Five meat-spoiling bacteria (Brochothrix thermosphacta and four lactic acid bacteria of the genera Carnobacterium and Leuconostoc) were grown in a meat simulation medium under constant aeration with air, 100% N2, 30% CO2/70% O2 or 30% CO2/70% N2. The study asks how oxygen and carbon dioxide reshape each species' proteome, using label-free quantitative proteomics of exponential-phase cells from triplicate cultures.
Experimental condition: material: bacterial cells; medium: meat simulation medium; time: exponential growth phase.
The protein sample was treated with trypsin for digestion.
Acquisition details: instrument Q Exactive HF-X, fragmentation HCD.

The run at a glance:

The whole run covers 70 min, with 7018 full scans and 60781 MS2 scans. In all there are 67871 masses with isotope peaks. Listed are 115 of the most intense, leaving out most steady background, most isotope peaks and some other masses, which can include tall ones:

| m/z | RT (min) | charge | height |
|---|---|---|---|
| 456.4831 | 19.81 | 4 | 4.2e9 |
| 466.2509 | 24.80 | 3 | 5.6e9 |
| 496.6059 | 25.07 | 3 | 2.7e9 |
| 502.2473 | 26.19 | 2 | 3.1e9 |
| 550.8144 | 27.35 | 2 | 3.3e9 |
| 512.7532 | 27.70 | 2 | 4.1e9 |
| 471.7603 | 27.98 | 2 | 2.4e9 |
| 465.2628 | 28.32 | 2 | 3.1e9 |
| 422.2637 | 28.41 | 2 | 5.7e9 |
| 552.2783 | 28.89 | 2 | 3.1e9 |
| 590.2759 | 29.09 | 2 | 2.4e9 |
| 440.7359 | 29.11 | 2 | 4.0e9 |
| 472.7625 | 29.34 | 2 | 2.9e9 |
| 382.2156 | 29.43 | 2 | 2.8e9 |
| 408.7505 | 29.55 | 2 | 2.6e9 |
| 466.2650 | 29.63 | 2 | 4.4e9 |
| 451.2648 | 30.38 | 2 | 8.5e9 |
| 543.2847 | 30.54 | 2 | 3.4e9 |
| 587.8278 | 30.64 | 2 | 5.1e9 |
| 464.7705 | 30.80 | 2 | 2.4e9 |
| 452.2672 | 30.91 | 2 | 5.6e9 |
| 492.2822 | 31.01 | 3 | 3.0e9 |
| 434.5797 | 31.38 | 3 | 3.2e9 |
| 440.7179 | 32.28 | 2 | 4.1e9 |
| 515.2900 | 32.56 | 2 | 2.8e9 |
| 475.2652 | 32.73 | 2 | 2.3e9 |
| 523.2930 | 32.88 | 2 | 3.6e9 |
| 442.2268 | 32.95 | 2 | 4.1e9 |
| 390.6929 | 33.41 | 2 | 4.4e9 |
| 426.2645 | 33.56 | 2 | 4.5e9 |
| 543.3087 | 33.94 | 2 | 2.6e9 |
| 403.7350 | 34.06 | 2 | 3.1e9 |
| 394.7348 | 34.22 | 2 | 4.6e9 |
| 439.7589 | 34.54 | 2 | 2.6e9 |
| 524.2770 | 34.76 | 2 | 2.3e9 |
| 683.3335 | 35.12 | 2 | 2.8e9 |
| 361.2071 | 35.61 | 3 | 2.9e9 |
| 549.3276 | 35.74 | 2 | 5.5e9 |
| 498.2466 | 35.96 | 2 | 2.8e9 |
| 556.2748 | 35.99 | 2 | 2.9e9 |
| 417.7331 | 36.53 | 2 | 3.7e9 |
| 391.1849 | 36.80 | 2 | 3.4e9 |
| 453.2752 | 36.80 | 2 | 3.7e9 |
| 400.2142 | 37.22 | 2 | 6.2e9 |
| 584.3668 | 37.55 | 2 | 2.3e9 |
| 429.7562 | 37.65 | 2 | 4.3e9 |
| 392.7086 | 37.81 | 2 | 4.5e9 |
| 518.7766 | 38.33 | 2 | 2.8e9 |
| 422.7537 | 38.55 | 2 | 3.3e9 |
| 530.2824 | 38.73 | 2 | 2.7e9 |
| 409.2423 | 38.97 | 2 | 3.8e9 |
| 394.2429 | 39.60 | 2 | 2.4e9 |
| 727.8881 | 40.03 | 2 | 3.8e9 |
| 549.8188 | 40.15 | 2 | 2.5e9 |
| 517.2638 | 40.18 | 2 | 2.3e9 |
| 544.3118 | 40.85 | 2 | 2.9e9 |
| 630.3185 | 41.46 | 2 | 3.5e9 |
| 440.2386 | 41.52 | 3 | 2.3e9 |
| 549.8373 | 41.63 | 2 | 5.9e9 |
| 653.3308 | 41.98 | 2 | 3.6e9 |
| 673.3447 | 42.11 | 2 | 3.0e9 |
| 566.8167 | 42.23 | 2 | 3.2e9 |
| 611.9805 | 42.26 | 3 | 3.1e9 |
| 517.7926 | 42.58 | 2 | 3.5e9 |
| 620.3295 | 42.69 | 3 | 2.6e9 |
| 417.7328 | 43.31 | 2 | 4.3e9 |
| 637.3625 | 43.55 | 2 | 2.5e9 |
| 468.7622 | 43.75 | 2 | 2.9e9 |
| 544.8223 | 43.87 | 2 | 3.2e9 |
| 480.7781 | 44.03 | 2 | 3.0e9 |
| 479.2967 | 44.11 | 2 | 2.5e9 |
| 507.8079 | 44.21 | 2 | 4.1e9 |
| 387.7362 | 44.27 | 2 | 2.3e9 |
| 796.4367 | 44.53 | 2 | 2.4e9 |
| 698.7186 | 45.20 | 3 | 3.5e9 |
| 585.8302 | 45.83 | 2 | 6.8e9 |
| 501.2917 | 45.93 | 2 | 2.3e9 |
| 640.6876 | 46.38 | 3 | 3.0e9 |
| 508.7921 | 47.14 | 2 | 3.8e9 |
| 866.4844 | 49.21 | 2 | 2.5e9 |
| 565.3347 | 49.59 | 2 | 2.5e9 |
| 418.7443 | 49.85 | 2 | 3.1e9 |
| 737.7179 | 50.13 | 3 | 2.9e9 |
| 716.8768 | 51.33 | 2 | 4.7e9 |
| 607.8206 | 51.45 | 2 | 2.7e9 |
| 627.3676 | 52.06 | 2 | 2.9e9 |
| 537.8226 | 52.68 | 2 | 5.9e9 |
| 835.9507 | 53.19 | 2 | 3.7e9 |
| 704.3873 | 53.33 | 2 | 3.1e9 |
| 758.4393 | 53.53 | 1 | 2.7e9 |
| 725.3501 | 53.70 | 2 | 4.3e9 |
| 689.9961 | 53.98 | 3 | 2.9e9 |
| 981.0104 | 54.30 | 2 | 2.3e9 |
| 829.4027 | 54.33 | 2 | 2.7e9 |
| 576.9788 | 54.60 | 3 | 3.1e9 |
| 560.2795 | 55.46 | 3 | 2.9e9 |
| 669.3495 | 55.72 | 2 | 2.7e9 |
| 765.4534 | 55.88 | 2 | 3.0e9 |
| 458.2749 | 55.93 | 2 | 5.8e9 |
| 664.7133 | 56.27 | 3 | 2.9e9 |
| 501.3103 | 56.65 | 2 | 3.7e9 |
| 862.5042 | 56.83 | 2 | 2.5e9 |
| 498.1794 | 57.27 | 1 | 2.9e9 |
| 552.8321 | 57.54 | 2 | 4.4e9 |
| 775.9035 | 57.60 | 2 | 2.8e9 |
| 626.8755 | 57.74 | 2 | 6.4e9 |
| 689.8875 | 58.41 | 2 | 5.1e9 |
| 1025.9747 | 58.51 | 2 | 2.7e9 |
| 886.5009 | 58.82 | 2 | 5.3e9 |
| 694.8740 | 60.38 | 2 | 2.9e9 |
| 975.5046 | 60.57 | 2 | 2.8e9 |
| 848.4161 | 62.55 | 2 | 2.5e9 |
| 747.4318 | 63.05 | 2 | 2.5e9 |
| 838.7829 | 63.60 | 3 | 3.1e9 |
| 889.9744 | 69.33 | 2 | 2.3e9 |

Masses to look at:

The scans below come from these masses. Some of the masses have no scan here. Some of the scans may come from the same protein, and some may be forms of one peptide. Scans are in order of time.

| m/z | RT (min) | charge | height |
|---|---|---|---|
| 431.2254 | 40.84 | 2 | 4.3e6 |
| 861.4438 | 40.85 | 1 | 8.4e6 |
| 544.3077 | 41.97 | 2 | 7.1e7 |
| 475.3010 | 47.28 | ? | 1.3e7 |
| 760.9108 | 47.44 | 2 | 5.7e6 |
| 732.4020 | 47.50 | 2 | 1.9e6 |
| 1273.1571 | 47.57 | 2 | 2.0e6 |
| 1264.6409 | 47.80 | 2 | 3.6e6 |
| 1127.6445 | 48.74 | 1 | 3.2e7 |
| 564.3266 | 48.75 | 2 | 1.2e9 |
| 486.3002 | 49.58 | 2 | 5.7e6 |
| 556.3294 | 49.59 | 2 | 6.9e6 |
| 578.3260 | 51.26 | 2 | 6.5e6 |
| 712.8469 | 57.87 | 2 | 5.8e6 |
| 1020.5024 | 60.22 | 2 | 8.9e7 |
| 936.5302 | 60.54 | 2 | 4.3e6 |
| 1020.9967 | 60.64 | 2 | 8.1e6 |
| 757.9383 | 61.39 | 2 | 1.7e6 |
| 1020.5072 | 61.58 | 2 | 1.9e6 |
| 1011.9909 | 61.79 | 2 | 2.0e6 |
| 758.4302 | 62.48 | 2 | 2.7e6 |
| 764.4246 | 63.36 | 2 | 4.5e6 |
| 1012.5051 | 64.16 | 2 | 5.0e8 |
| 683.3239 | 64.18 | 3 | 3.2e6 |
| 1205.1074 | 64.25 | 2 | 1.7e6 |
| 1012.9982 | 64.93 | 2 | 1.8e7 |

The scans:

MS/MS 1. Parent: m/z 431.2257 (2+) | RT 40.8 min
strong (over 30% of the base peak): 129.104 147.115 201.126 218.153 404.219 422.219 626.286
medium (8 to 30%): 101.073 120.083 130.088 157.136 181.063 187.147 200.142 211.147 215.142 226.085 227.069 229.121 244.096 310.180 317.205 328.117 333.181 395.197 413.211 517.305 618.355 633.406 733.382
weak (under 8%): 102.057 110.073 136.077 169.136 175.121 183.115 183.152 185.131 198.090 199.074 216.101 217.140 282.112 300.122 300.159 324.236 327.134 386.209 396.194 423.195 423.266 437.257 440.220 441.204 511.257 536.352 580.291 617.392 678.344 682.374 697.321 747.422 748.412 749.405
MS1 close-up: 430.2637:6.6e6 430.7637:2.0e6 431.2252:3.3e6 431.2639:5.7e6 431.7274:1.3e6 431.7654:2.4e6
Putative IDs: {"QDTLADAK": 0.99}
Fragment assignments: {"101.07": "a1", "129.10": "y1-H2O", "130.09": "y1-NH3", "147.12": "y1", "157.14": "int LA-CO", "185.13": "int LA", "187.15": "int TL-CO", "200.14": "y2-H2O", "201.13": "y2-NH3", "215.14": "int TL", "216.10": "a2", "218.15": "y2", "226.09": "b2-H2O", "227.07": "b2-NH3", "244.10": "b2", "300.16": "int LAD", "327.13": "b3-H2O", "328.12": "b3-NH3", "333.18": "y3", "386.21": "y4-H2O", "404.22": "y4", "422.22": "parent-H2O^2", "440.22": "b4-H2O", "441.20": "b4-NH3", "511.26": "b5-H2O", "517.31": "y5", "618.36": "y6", "626.29": "b6-H2O", "697.32": "b7-H2O", "733.38": "y7"}

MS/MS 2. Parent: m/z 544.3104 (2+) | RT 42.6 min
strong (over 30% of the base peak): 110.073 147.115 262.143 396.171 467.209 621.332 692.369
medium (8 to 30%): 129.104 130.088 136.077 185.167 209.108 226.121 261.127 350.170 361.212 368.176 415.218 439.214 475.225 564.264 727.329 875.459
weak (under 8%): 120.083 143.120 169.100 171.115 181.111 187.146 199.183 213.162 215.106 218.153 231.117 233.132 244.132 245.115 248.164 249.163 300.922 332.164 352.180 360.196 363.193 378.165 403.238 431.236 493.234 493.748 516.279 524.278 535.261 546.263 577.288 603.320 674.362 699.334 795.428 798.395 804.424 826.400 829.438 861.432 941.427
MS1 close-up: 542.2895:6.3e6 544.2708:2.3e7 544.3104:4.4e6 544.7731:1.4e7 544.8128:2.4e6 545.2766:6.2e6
Putative IDs: {"LLQDTLADAK": 0.90}
Fragment assignments: {"129.10": "y1-H2O", "130.09": "y1-NH3", "147.12": "y1", "199.18": "a2", "218.15": "y2", "861.43": "y8"}

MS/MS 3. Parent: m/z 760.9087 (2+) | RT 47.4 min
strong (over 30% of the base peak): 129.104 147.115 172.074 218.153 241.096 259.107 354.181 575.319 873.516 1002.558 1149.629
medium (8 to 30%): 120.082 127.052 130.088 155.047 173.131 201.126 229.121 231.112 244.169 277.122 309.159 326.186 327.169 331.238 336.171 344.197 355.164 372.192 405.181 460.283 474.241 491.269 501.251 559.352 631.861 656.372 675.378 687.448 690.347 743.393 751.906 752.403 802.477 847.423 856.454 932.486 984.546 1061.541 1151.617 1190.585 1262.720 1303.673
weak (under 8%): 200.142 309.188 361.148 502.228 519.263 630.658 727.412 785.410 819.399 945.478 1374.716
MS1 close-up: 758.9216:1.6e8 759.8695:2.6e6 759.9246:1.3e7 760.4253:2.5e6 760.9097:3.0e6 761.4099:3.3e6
Putative IDs: {"GNSLFEADKVELAK": 0.99}
Fragment assignments: {"120.08": "immonium F", "129.10": "y1-H2O", "130.09": "y1-NH3", "147.12": "y1", "155.05": "b2-NH3", "172.07": "b2", "200.14": "y2-H2O", "201.13": "y2-NH3", "218.15": "y2", "229.12": "int VE", "231.11": "a3", "241.10": "b3-H2O", "259.11": "b3", "277.12": "int FE", "331.24": "y3", "344.20": "a4", "354.18": "b4-H2O", "355.16": "b4-NH3", "372.19": "b4", "460.28": "y4", "491.27": "a5", "501.25": "b5-H2O", "519.26": "b5", "559.35": "y5", "575.32": "y10^2", "631.86": "y11^2", "675.38": "y12^2", "687.45": "y6", "751.91": "parent-H2O^2", "752.40": "parent-NH3^2", "802.48": "y7", "873.52": "y8", "984.55": "y9-H2O", "1002.56": "y9", "1061.54": "b10", "1149.63": "y10", "1190.59": "b11", "1262.72": "y11", "1303.67": "b12", "1374.72": "b13"}

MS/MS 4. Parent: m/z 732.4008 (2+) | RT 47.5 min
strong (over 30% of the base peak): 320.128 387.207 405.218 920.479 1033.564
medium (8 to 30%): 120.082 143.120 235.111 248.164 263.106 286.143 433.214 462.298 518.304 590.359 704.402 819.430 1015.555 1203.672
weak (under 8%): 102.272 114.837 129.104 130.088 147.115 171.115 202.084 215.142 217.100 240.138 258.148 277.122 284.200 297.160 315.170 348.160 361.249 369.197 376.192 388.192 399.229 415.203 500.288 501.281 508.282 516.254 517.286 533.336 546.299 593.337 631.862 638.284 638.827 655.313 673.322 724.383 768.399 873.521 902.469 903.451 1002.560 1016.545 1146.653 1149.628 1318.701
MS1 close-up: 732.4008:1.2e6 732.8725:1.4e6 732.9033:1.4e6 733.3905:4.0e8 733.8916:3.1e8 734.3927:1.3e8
Against scan 3, this peptide measures about 57.02 Da lighter. Shared peaks include that scan's y1, y8, y9, y10 and y11^2. Moved by the same mass: that scan's b3 to 202.08 (b2 here), b4 to 315.17 (b3 here).
Putative IDs: {"NSLFEADKVELAK": 0.70, "another sequence or form": 0.30}
Fragment assignments: {"120.08": "immonium F", "129.10": "y1-H2O", "130.09": "y1-NH3", "147.12": "y1", "202.08": "b2", "297.16": "b3-H2O", "315.17": "b3", "631.86": "y11^2", "873.52": "y8", "1002.56": "y9", "1149.63": "y10"}

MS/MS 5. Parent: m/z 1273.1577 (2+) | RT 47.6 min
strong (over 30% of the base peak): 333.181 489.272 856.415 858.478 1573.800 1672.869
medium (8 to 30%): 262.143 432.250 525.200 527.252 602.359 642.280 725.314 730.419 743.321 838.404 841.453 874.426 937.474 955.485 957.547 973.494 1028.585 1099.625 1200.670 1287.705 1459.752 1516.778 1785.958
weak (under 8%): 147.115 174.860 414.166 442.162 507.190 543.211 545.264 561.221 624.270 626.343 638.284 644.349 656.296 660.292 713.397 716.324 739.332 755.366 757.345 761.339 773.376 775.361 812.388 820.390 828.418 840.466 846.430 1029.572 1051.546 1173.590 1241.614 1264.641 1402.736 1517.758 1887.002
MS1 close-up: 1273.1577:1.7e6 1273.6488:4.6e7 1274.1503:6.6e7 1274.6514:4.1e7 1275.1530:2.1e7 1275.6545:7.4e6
Putative IDs: {"VTENGGTTIVGGGDSTAAVQQLGVADK": 0.99}
Fragment assignments: {"147.12": "y1", "262.14": "y2", "333.18": "y3", "432.25": "y4", "489.27": "y5", "602.36": "y6", "642.28": "b7-NH3", "713.40": "y7-NH3", "730.42": "y7", "828.42": "y18-NH3^2", "840.47": "y8-H2O", "841.45": "y8-NH3", "856.42": "b9-NH3", "858.48": "y8", "955.49": "b10-NH3", "957.55": "y9", "1028.59": "y10", "1051.55": "y23^2", "1099.63": "y11", "1200.67": "y12", "1264.64": "parent-NH3^2", "1287.71": "y13", "1402.74": "y14", "1459.75": "y15", "1516.78": "y16", "1573.80": "y17", "1672.87": "y18", "1785.96": "y19", "1887.00": "y20"}

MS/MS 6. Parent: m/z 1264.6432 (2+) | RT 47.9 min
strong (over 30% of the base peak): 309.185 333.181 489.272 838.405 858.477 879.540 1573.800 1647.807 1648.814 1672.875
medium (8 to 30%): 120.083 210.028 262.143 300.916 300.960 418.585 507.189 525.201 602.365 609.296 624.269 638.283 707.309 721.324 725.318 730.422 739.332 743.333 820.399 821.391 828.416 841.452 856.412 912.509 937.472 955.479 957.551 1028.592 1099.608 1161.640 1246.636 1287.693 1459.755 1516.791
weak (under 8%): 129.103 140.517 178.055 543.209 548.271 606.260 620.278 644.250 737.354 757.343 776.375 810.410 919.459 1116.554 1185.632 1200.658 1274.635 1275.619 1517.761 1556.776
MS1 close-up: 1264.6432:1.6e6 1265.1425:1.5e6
Against scan 5, this peptide measures about 17.03 Da lighter. Shared peaks include scan 5's y10, y11, y12, y13, y15, y16, y17 and y18.
Putative IDs: {"VTEN[-17.0265]GGTTIVGGGDSTAAVQQLGVADK": 0.65, "another sequence or form": 0.35}
Fragment assignments: {"129.10": "y1-H2O", "262.14": "y2", "333.18": "y3", "489.27": "y5", "602.37": "y6", "624.27": "b7-H2O", "725.32": "b8-H2O", "730.42": "y7", "743.33": "b8", "828.42": "y18-NH3^2", "838.41": "b9-H2O", "841.45": "y8-NH3", "856.41": "b9", "858.48": "y8", "937.47": "b10-H2O", "955.48": "b10", "957.55": "y9", "1028.59": "y10", "1099.61": "y11", "1200.66": "y12", "1287.69": "y13", "1459.76": "y15", "1516.79": "y16", "1556.78": "y17-NH3", "1573.80": "y17", "1672.88": "y18"}

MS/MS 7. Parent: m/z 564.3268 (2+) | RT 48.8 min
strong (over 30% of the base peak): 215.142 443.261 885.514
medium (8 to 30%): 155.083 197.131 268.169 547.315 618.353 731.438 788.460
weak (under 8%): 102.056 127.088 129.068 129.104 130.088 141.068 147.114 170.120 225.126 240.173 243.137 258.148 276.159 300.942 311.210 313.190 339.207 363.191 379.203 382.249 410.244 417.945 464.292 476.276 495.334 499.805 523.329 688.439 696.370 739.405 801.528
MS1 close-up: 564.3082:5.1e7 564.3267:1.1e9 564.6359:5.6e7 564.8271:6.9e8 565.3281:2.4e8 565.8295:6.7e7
Putative IDs: {"ELPGIAAISEK": 0.99}
Fragment assignments: {"102.06": "a1", "127.09": "int PG-CO", "129.10": "y1-H2O", "130.09": "y1-NH3", "147.11": "y1", "155.08": "int PG", "215.14": "a2", "225.13": "b2-H2O", "243.14": "b2", "258.15": "y2-H2O", "268.17": "int LPG", "276.16": "y2", "313.19": "int GIAA", "339.21": "int PGIA", "363.19": "y3", "379.20": "b4-H2O", "410.24": "int PGIAA", "443.26": "y9^2", "476.28": "y4", "499.81": "y10^2", "523.33": "int PGIAAI", "547.32": "y5", "618.35": "y6", "731.44": "y7", "788.46": "y8", "885.51": "y9"}

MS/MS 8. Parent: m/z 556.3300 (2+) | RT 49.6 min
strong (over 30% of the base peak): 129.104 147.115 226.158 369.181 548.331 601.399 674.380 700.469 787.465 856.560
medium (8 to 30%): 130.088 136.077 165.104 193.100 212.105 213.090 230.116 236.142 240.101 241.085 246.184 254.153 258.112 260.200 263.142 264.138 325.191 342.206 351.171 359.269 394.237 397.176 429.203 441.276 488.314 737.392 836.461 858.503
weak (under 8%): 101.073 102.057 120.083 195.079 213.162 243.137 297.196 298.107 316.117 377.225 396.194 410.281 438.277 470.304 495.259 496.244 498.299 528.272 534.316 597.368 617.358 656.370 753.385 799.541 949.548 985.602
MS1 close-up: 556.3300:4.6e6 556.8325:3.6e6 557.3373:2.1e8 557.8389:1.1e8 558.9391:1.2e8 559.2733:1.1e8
Putative IDs: {"GT[-18.0106]LAIGEELVK": 0.85, "another sequence or form": 0.15}
Fragment assignments: {"102.06": "immonium E", "129.10": "y1-H2O", "130.09": "y1-NH3", "147.12": "y1", "226.16": "a3", "236.14": "b3-H2O", "246.18": "y2", "254.15": "b3", "297.20": "a4", "298.11": "int GEE-H2O", "316.12": "int GEE", "325.19": "b4", "342.21": "int ELV", "359.27": "y3", "394.24": "y7^2", "410.28": "a5", "429.20": "int IGEE", "438.28": "b5", "470.30": "y4-H2O", "488.31": "y4", "617.36": "y5", "656.37": "y6-H2O", "674.38": "y6", "753.39": "b8", "787.47": "y7", "858.50": "y8"}

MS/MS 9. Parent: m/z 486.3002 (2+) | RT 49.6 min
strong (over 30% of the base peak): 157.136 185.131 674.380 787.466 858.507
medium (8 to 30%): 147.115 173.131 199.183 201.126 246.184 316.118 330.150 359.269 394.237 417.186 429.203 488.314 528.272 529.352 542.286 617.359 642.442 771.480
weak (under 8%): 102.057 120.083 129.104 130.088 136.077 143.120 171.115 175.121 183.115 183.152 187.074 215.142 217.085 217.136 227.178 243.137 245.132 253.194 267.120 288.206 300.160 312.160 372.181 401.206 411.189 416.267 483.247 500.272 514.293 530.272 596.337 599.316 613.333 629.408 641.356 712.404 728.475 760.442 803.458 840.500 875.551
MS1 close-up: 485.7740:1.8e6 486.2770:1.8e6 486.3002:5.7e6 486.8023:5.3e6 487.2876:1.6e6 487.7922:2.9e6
Compared with scan 8, this peptide measures about 140.06 Da lighter. Recurring here: that scan's y2, y3, y4, y5, y6, y7, y7^2 and y8. Shifted by that mass: scan 8's b4 to 185.13 (b2 here), b8 to 613.33 (b6 here).
Putative IDs: {"LAIGEELVK": 0.99}
Fragment assignments: {"102.06": "immonium E", "129.10": "y1-H2O", "130.09": "y1-NH3", "143.12": "int IG-CO", "147.12": "y1", "157.14": "a2", "171.12": "int IG", "185.13": "b2", "187.07": "int GE", "215.14": "int EL-CO", "243.14": "int EL", "246.18": "y2", "300.16": "int IGE", "316.12": "int GEE", "359.27": "y3", "372.18": "int EEL", "394.24": "y7^2", "429.20": "int IGEE", "488.31": "y4", "613.33": "b6", "617.36": "y5", "674.38": "y6", "787.47": "y7", "840.50": "y8-H2O", "858.51": "y8"}

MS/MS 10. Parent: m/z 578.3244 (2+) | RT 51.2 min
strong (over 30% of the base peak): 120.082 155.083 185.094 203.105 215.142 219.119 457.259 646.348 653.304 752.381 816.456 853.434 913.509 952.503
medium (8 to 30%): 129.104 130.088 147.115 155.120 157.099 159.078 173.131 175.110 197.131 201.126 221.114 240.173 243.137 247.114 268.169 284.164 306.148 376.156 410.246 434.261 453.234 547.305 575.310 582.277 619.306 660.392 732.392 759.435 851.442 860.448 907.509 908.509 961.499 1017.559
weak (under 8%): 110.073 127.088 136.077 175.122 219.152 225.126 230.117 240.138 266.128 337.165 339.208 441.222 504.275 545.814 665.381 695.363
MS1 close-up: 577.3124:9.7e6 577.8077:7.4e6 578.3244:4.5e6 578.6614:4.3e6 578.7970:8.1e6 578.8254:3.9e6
Compared with scan 7, this peptide measures about 28.00 Da heavier. Recurring here: that scan's b2 and y1. Moved by the same mass: scan 7's y4 to 504.28, y5 to 575.31, y6 to 646.35, y7 to 759.44, y8 to 816.46.
Putative IDs: {"ELPGIAAIS[+27.9949]EK": 0.85, "another sequence or form": 0.15}
Fragment assignments: {"129.10": "y1-H2O", "130.09": "y1-NH3", "147.12": "y1", "215.14": "a2", "225.13": "b2-H2O", "243.14": "b2", "268.17": "int LPG", "339.21": "int PGIA", "410.25": "int PGIAA", "457.26": "y9^2", "504.28": "y4", "575.31": "y5", "646.35": "y6", "759.44": "y7", "816.46": "y8", "913.51": "y9"}

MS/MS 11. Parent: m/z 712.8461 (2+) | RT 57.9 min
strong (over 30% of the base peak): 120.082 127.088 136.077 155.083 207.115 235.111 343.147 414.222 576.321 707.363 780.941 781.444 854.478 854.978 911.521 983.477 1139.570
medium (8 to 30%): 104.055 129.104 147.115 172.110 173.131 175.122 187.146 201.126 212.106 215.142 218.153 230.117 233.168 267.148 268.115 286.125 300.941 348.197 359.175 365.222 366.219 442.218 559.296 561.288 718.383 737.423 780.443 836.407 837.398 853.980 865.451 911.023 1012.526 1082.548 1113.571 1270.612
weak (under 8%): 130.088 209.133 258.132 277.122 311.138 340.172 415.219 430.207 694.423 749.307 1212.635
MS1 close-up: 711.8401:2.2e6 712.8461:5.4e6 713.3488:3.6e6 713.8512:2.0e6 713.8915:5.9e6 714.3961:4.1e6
Putative IDs: {"GPMGVFEMPNFAK": 0.99}
Fragment assignments: {"104.06": "immonium M", "120.08": "immonium F", "127.09": "a2", "129.10": "y1-H2O", "130.09": "y1-NH3", "147.12": "y1", "155.08": "b2", "201.13": "y2-NH3", "212.11": "int PN", "218.15": "y2", "258.13": "a3", "268.12": "b3-H2O", "277.12": "int FE", "286.13": "b3", "343.15": "b4", "348.20": "y3-NH3", "359.18": "int PNF", "365.22": "y3", "414.22": "a5", "442.22": "b5", "559.30": "y5-NH3", "561.29": "y10-H2O^2", "576.32": "y5", "707.36": "y6", "836.41": "y7", "983.48": "y8", "1082.55": "y9", "1139.57": "y10", "1270.61": "y11"}

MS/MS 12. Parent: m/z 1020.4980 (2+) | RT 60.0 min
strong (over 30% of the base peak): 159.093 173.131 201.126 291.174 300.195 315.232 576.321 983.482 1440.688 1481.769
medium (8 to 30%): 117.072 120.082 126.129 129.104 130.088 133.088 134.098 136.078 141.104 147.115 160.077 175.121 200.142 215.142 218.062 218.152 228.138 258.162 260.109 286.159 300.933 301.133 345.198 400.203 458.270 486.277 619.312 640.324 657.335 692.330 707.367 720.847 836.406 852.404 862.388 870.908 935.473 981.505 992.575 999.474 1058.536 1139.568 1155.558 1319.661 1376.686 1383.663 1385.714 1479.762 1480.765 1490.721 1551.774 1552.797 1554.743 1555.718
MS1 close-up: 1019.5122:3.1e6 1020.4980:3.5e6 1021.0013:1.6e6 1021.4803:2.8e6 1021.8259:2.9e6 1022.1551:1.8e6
Against scan 11, the neutral mass is about 615.30 Da heavier. Recurring here: that scan's y1, y2, y5, y6, y7, y8 and y10.
Putative IDs: {"TVVWNGPM[+15.9949]GVFEMPNFAK": 0.90}
Fragment assignments: {"120.08": "immonium F", "129.10": "y1-H2O", "130.09": "y1-NH3", "147.12": "y1", "159.09": "immonium W", "173.13": "a2", "200.14": "y2-H2O", "201.13": "b2", "218.15": "y2", "258.16": "int VW-CO", "286.16": "int VW", "300.20": "b3", "301.13": "int WN", "400.20": "int VWN", "486.28": "b4", "576.32": "y5", "692.33": "y12^2", "707.37": "y6", "720.85": "y13^2", "836.41": "y7", "862.39": "y15-NH3^2", "870.91": "y15^2", "983.48": "y8", "1139.57": "y10", "1319.66": "y12-CH4SO", "1376.69": "y13-CH4SO", "1383.66": "y12", "1440.69": "y13", "1490.72": "y14-CH4SO"}

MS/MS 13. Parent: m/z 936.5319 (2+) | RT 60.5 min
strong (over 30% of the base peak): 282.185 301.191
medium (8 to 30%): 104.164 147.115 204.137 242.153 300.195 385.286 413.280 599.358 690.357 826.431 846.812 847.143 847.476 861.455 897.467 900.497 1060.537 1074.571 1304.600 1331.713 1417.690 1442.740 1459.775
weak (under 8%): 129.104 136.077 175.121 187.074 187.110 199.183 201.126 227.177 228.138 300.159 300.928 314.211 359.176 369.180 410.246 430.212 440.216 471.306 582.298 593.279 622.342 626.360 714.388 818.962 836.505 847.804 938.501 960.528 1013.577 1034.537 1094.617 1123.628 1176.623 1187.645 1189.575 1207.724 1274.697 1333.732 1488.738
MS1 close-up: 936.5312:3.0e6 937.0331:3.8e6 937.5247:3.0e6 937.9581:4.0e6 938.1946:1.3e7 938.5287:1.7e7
Putative IDs: {"VSLIQGSLNVFDQGLPGK": 0.99}
Fragment assignments: {"129.10": "y1-H2O", "147.12": "y1", "187.11": "b2", "199.18": "int LI-CO", "201.13": "int SL", "204.14": "y2", "227.18": "int LI", "228.14": "int LN", "242.15": "int IQ", "282.19": "b3-H2O", "300.20": "b3", "301.19": "y3", "314.21": "int SLI", "385.29": "a4", "413.28": "b4", "599.36": "y6", "714.39": "y7", "861.46": "y8", "960.53": "y9", "1074.57": "y10", "1274.70": "y12", "1331.71": "y13", "1442.74": "y14-NH3", "1459.78": "y14"}

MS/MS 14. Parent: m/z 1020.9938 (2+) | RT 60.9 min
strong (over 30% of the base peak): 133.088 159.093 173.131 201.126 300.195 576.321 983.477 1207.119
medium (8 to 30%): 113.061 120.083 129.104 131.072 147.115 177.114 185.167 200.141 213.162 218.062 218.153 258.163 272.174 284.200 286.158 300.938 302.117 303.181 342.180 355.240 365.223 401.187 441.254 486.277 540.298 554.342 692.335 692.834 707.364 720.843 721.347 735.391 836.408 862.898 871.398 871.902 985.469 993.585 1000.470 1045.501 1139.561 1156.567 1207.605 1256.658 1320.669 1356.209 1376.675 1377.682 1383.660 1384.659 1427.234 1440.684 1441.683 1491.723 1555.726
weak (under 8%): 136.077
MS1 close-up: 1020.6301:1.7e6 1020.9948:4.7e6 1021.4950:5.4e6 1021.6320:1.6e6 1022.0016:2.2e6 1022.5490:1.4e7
Compared with scan 12, this peptide measures about 0.99 Da heavier. The peaks in common include that scan's y6, y7, y8, y10, y12, y12^2, y13 and y13^2. Shifted by that mass, divided by the ion's charge: scan 12's y15^2 to 871.40.
Putative IDs: {"TVVWN[+0.9840]GPM[+15.9949]GVFEMPNFAK": 0.98}
Fragment assignments: {"120.08": "immonium F", "129.10": "y1-H2O", "147.12": "y1", "159.09": "immonium W", "173.13": "a2", "200.14": "y2-H2O", "201.13": "b2", "218.15": "y2", "258.16": "int VW-CO", "286.16": "int VW", "300.20": "b3", "302.12": "int WN[+0.9840]", "365.22": "y3", "401.19": "int VWN[+0.9840]", "486.28": "b4", "576.32": "y5", "692.34": "y12^2", "692.83": "y12^2 13C", "707.36": "y6", "720.84": "y13^2", "721.35": "y13^2 13C", "836.41": "y7", "871.40": "y15^2", "871.90": "y15^2 13C", "983.48": "y8", "1139.56": "y10", "1376.68": "y13-CH4SO", "1377.68": "y13-CH4SO 13C", "1383.66": "y12", "1440.68": "y13", "1441.68": "y13 13C"}

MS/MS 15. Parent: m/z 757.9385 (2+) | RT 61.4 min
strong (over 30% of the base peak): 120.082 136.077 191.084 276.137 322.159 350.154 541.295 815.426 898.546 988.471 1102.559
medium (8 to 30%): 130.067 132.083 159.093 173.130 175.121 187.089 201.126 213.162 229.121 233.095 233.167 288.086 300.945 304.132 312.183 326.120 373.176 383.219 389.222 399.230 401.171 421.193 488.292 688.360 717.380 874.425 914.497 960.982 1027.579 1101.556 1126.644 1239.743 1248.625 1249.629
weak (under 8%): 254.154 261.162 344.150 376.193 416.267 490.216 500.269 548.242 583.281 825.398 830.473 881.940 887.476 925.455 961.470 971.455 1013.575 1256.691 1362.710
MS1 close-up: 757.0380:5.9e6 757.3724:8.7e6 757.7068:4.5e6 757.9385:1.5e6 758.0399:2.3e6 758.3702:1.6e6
Putative IDs: {"FQIVLVPFAGPNGR": 0.90}
Fragment assignments: {"120.08": "immonium F", "175.12": "y1", "276.14": "b2", "389.22": "b3", "488.29": "b4", "815.43": "y8", "914.50": "y9", "1027.58": "y10", "1126.64": "y11", "1239.74": "y12"}
Likely interfering peptide: YWASLGDDLFINDAFGTAHR [z=3] - y2 312.18, b2 350.15, y3 383.22, b3 421.19, y6 688.36, y8 874.43, y9 988.47, y10 1101.56, y11 1248.63

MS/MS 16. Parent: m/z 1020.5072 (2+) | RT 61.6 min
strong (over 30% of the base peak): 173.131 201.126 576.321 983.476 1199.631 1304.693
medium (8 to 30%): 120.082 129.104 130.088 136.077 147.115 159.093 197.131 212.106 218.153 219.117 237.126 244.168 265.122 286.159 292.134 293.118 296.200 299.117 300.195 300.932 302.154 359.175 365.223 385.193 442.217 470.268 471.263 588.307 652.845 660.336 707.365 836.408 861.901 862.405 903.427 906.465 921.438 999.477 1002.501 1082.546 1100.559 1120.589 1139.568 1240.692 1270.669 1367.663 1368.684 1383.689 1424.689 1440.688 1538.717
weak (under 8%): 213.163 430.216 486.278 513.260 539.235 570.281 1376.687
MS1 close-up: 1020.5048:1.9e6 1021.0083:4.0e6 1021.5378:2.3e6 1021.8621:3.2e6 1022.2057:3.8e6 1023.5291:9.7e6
The same precursor as scan 12, but 2 min later. Shared peaks include scan 12's y1, y2, y5, y6, y7, y8, y10 and y13.
Putative IDs: {"TVVWNGPM[+15.9949]GVFEMPNFAK": 0.95}
Fragment assignments: {"120.08": "immonium F", "129.10": "y1-H2O", "130.09": "y1-NH3", "147.12": "y1", "159.09": "immonium W", "173.13": "a2", "201.13": "b2", "212.11": "int PN", "218.15": "y2", "219.12": "int FA", "286.16": "int VW", "300.20": "b3", "359.18": "int PNF", "365.22": "y3", "430.22": "int PNFA", "486.28": "b4", "576.32": "y5", "707.37": "y6", "836.41": "y7", "861.90": "y15-H2O^2", "862.41": "y15-H2O^2 13C", "983.48": "y8", "1082.55": "y9", "1139.57": "y10", "1376.69": "y13-CH4SO", "1440.69": "y13"}

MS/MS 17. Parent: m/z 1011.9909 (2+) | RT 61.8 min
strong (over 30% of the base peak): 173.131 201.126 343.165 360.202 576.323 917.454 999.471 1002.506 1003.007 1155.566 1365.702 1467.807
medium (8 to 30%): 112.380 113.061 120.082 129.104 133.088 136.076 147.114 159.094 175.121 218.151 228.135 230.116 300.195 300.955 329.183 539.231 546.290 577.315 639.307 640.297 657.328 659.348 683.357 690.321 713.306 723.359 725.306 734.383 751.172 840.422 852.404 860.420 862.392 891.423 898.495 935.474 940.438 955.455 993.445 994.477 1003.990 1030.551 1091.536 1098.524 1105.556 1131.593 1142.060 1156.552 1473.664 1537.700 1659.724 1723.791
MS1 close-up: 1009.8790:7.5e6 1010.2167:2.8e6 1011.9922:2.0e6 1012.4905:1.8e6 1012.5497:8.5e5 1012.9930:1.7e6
Relative to scan 12, this peptide measures about 17.01 Da lighter. The peaks in common include that scan's b2, b3, y1, y2 and y5. Moved by the same mass, divided by the ion's charge: scan 12's y15^2 to 862.39.
Putative IDs: {"TVVWN[-17.0265]GPMGVFEM[+15.9949]PNFAK": 0.70, "another sequence or form": 0.30}
Fragment assignments: {"120.08": "immonium F", "129.10": "y1-H2O", "147.11": "y1", "159.09": "immonium W", "173.13": "a2", "201.13": "b2", "218.15": "y2", "300.20": "b3", "576.32": "y5", "723.36": "y6", "852.40": "y7", "862.39": "y15^2", "935.47": "y8-CH4SO", "999.47": "y8", "1155.57": "y10", "1537.70": "y14", "1723.79": "y15"}

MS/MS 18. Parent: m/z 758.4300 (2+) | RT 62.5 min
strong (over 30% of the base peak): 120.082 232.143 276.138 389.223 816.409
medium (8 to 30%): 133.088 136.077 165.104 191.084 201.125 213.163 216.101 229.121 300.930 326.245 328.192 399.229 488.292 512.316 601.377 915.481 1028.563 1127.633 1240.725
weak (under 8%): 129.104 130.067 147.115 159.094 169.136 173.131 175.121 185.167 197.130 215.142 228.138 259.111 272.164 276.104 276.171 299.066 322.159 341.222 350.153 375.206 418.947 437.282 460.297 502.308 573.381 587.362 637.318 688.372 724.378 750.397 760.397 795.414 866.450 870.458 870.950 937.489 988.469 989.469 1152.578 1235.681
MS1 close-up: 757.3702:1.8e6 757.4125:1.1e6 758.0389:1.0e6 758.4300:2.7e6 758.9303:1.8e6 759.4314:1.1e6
Against scan 15, the neutral mass is about 0.98 Da heavier. Shared peaks include scan 15's b2, b3, b4 and y1. Moved by the same mass: that scan's y8 to 816.41, y9 to 915.48, y10 to 1028.56, y11 to 1127.63, y12 to 1240.73.
Putative IDs: {"FQIVLVPFAGPN[+0.9840]GR": 0.98}
Fragment assignments: {"120.08": "immonium F", "169.14": "int VP-CO", "175.12": "y1", "185.17": "int IV-CO", "197.13": "int VP", "213.16": "int IV", "232.14": "y2", "259.11": "b2-NH3", "276.14": "b2", "326.25": "int IVL", "341.22": "int QIV", "389.22": "b3", "460.30": "a4", "488.29": "b4", "573.38": "a5", "601.38": "b5", "816.41": "y8", "915.48": "y9", "1028.56": "y10", "1127.63": "y11", "1240.73": "y12"}

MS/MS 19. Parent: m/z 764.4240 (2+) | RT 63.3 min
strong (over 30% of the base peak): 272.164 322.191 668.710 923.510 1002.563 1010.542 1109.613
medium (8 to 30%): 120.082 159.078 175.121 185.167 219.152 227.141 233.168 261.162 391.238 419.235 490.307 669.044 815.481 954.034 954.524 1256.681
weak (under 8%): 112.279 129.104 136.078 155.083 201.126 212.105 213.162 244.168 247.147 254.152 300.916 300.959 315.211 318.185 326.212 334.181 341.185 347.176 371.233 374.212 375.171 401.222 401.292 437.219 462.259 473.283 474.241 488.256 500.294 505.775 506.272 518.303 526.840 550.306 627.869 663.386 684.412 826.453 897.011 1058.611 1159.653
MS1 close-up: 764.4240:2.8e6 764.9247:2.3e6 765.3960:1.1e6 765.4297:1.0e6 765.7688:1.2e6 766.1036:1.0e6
Putative IDs: {"TGLFVSPYIIDFR": 0.99}
Fragment assignments: {"120.08": "immonium F", "136.08": "immonium Y", "159.08": "b2", "175.12": "y1", "219.15": "int FV-CO", "233.17": "int LF-CO", "244.17": "a3", "247.15": "int FV", "254.15": "b3-H2O", "261.16": "int LF", "272.16": "b3", "318.19": "int GLF", "322.19": "y2", "334.18": "int FVS", "374.21": "int PYI", "391.24": "a4", "401.22": "b4-H2O", "419.24": "b4", "437.22": "y3", "462.26": "y7^2", "490.31": "a5", "500.29": "b5-H2O", "505.78": "y8^2", "518.30": "b5", "550.31": "y4", "663.39": "y5", "826.45": "y6", "923.51": "y7", "1010.54": "y8", "1109.61": "y9", "1256.68": "y10"}

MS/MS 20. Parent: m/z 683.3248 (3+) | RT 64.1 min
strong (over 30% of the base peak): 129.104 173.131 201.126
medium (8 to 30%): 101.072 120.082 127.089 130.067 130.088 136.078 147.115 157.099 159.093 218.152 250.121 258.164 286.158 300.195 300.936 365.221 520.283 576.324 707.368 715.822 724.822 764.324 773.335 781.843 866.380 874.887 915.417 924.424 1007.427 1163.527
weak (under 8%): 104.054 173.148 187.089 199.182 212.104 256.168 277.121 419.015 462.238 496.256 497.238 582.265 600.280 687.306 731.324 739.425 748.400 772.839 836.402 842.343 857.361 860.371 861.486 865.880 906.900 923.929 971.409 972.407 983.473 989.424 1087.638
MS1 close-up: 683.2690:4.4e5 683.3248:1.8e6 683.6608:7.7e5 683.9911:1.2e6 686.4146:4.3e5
Compared with scan 16, the neutral mass is about 7.95 Da heavier. The peaks in common include scan 16's b2, b3, y1, y2, y3, y5 and y6.
Putative IDs: {"TVVWNGPMGVFEMPNFAK with an aluminium ion in place of three protons (+23.958 Da) (unlocalised)": 0.90}
Fragment assignments: {"104.05": "immonium M", "120.08": "immonium F", "129.10": "y1-H2O", "130.09": "y1-NH3", "147.12": "y1", "157.10": "int GV", "159.09": "immonium W", "173.13": "a2", "201.13": "b2", "212.10": "int PN", "218.15": "y2", "258.16": "int VW-CO", "286.16": "int VW", "300.20": "b3", "365.22": "y3", "462.24": "y4-NH3", "576.32": "y5", "582.27": "y10^2", "687.31": "y12-H2O^2", "707.37": "y6", "715.82": "y13-H2O^2", "724.82": "y13^2", "772.84": "y14-H2O^2", "773.34": "y14-NH3^2", "781.84": "y14^2", "842.34": "y7-H2O", "860.37": "y7", "865.88": "y15-H2O^2", "866.38": "y15-NH3^2", "874.89": "y15^2", "915.42": "y16-H2O^2", "924.42": "y16^2", "989.42": "y8-H2O", "1007.43": "y8", "1163.53": "y10"}

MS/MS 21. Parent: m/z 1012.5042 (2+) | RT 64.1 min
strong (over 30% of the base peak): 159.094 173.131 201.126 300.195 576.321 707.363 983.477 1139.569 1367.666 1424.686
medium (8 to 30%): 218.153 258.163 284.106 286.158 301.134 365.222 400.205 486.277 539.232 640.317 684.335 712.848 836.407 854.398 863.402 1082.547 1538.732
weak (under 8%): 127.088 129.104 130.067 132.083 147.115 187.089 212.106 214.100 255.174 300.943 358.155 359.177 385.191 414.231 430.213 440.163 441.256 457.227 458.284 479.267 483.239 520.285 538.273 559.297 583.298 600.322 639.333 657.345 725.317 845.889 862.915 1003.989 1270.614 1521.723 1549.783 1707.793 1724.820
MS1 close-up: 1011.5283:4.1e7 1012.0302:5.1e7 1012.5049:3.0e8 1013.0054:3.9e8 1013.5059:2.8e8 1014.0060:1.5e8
Compared with scan 12, the neutral mass is about 15.99 Da lighter. Shared peaks include scan 12's b4, y1, y2, y5, y6, y7, y8 and y10. Shifted by that mass, divided by the ion's charge: that scan's y12 to 1367.67, y12^2 to 684.34, y13 to 1424.69, y13^2 to 712.85, y15^2 to 862.92.
Putative IDs: {"TVVWNGPMGVFEMPNFAK": 0.99}
Fragment assignments: {"129.10": "y1-H2O", "147.12": "y1", "159.09": "immonium W", "173.13": "a2", "201.13": "b2", "212.11": "int PN", "218.15": "y2", "258.16": "int VW-CO", "286.16": "int VW", "300.20": "b3", "301.13": "int WN", "358.16": "int WNG", "359.18": "int PNF", "365.22": "y3", "400.21": "int VWN", "430.21": "int PNFA", "457.23": "int VWNG", "458.28": "a4", "479.27": "y4", "486.28": "b4", "559.30": "y5-NH3", "576.32": "y5", "583.30": "b5-NH3", "600.32": "b5", "639.33": "b6-H2O", "640.32": "b6-NH3", "657.35": "b6", "684.34": "y12^2", "707.36": "y6", "712.85": "y13^2", "836.41": "y7", "854.40": "y15-NH3^2", "862.92": "y15^2", "983.48": "y8", "1003.99": "parent-NH3^2", "1082.55": "y9", "1139.57": "y10", "1270.61": "y11", "1367.67": "y12", "1424.69": "y13", "1538.73": "y14", "1707.79": "y15-NH3", "1724.82": "y15"}

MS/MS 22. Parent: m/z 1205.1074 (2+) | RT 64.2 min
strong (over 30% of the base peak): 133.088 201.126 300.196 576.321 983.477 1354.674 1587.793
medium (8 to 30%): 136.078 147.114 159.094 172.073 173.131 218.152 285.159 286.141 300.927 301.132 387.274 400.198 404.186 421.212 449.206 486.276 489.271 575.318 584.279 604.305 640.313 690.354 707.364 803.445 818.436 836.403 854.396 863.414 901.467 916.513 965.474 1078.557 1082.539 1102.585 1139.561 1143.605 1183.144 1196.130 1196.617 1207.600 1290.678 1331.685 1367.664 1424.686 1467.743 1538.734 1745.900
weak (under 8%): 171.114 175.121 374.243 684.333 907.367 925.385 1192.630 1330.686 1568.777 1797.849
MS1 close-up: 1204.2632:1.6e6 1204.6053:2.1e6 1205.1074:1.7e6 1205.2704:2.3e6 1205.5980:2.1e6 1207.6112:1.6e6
Against scan 21, this peptide measures about 385.21 Da heavier. The peaks in common include that scan's y7, y8, y9, y10, y12, y12^2, y13 and y14.
Putative IDs: {"ADAKTVVWNGPMGVFEMPNFAK": 0.99}
Fragment assignments: {"147.11": "y1", "159.09": "immonium W", "201.13": "y2-NH3", "218.15": "y2", "300.20": "int TVV", "486.28": "int TVVW", "576.32": "y5", "684.33": "y12^2", "707.36": "y6", "836.40": "y7", "854.40": "y15-NH3^2", "965.47": "y8-H2O", "983.48": "y8", "1082.54": "y9", "1139.56": "y10", "1367.66": "y12", "1424.69": "y13", "1538.73": "y14"}

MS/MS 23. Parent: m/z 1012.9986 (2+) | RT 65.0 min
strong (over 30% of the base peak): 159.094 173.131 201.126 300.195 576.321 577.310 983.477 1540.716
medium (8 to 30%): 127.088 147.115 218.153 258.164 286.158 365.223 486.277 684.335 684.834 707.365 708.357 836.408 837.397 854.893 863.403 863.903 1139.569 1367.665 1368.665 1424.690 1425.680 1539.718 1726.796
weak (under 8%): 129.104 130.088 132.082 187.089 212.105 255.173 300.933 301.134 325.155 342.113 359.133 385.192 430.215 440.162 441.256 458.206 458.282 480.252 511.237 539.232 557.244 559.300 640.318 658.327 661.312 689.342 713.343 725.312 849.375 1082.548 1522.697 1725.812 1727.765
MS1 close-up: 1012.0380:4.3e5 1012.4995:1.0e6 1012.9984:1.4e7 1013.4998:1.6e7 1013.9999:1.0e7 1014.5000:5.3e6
Against scan 21, the neutral mass is about 0.99 Da heavier. Recurring here: scan 21's y6, y7, y8, y9, y10, y12, y12^2 and y13. Moved by the same mass, divided by the ion's charge: scan 21's b6 to 658.33, y14 to 1539.72, y15 to 1725.81, y15^2 to 863.40.
Putative IDs: {"TVVWN[+0.9840]GPMGVFEMPNFAK": 0.90}
Fragment assignments: {"129.10": "y1-H2O", "130.09": "y1-NH3", "147.12": "y1", "159.09": "immonium W", "173.13": "a2", "201.13": "b2", "212.11": "int PN", "218.15": "y2", "258.16": "int VW-CO", "286.16": "int VW", "300.20": "b3", "365.22": "y3", "385.19": "int PMGV", "430.22": "int PNFA", "458.21": "int VWN[+0.9840]G", "458.28": "a4", "486.28": "b4", "559.30": "y5-NH3", "576.32": "y5", "640.32": "b6-H2O", "658.33": "b6", "661.31": "int PMGVFE", "684.34": "y12^2", "684.83": "y12^2 13C", "707.37": "y6", "836.41": "y7", "854.89": "y15-NH3^2", "863.40": "y15^2", "863.90": "y15^2 13C", "983.48": "y8", "1082.55": "y9", "1139.57": "y10", "1367.67": "y12", "1368.67": "y12 13C", "1424.69": "y13", "1522.70": "y14-NH3", "1539.72": "y14", "1540.72": "y14 13C", "1725.81": "y15"}

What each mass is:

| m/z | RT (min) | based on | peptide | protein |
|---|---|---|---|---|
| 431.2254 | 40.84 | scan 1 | QDTLADAK | pgk |
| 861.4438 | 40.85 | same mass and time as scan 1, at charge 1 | QDTLADAK | pgk |
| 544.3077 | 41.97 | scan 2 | LLQDTLADAK | pgk |
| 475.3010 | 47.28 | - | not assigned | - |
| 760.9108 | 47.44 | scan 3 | GNSLFEADKVELAK | pgk |
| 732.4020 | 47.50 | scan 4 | NSLFEADKVELAK (uncertain) | pgk, if the peptide is right |
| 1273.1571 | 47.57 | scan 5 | VTENGGTTIVGGGDSTAAVQQLGVADK | pgk |
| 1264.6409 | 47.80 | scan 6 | VTEN[-17.0265]GGTTIVGGGDSTAAVQQLGVADK (uncertain) | pgk, if the peptide is right |
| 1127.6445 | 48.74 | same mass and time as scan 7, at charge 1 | ELPGIAAISEK | pgk |
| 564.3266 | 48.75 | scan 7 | ELPGIAAISEK | pgk |
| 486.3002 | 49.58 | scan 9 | LAIGEELVK | pgk |
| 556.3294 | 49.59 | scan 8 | GT[-18.0106]LAIGEELVK | pgk |
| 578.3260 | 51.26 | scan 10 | ELPGIAAIS[+27.9949]EK | pgk |
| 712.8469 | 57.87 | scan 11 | GPMGVFEMPNFAK | pgk |
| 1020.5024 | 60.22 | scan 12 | TVVWNGPM[+15.9949]GVFEMPNFAK | pgk |
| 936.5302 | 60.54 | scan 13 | VSLIQGSLNVFDQGLPGK | Bifunctional folylpolyglutamate synthase/dihydrofolate synthase (A0AB35FXH9) |
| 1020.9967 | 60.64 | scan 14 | TVVWN[+0.9840]GPM[+15.9949]GVFEMPNFAK | pgk |
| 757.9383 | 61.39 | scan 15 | FQIVLVPFAGPNGR | Bifunctional folylpolyglutamate synthase/dihydrofolate synthase (A0AB35FXH9) |
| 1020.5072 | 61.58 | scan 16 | TVVWNGPM[+15.9949]GVFEMPNFAK | pgk |
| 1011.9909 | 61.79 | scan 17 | TVVWN[-17.0265]GPMGVFEM[+15.9949]PNFAK (uncertain) | pgk, if the peptide is right |
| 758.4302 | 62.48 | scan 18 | FQIVLVPFAGPN[+0.9840]GR | Bifunctional folylpolyglutamate synthase/dihydrofolate synthase (A0AB35FXH9) |
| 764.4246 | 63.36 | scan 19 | TGLFVSPYIIDFR | Bifunctional folylpolyglutamate synthase/dihydrofolate synthase (A0AB35FXH9) |
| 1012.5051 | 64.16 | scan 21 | TVVWNGPMGVFEMPNFAK | pgk |
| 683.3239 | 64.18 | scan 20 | TVVWNGPMGVFEMPNFAK, carrying an aluminium ion in place of three protons (+23.958 Da) at an undetermined site | pgk |
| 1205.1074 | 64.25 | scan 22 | ADAKTVVWNGPMGVFEMPNFAK | pgk |
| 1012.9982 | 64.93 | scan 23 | TVVWN[+0.9840]GPMGVFEMPNFAK | pgk |

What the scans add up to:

- Scans 1, 2, 3, 5, 7, 8, 9, 10, 11, 12, 14, 16, 20, 21, 22 and 23: 10 peptides of Phosphoglycerate kinase (pgk, A0AB35G0F9). These scans cover residues 245-258, 311-376 and 395-405 of its 405 residues. Scans 4, 6 and 17 may belong here too.
- Scans 13, 15, 18 and 19: 3 peptides of Bifunctional folylpolyglutamate synthase/dihydrofolate synthase (KII88_01815, A0AB35FXH9). These scans cover residues 70-82, 217-234 and 332-345 of its 396 residues.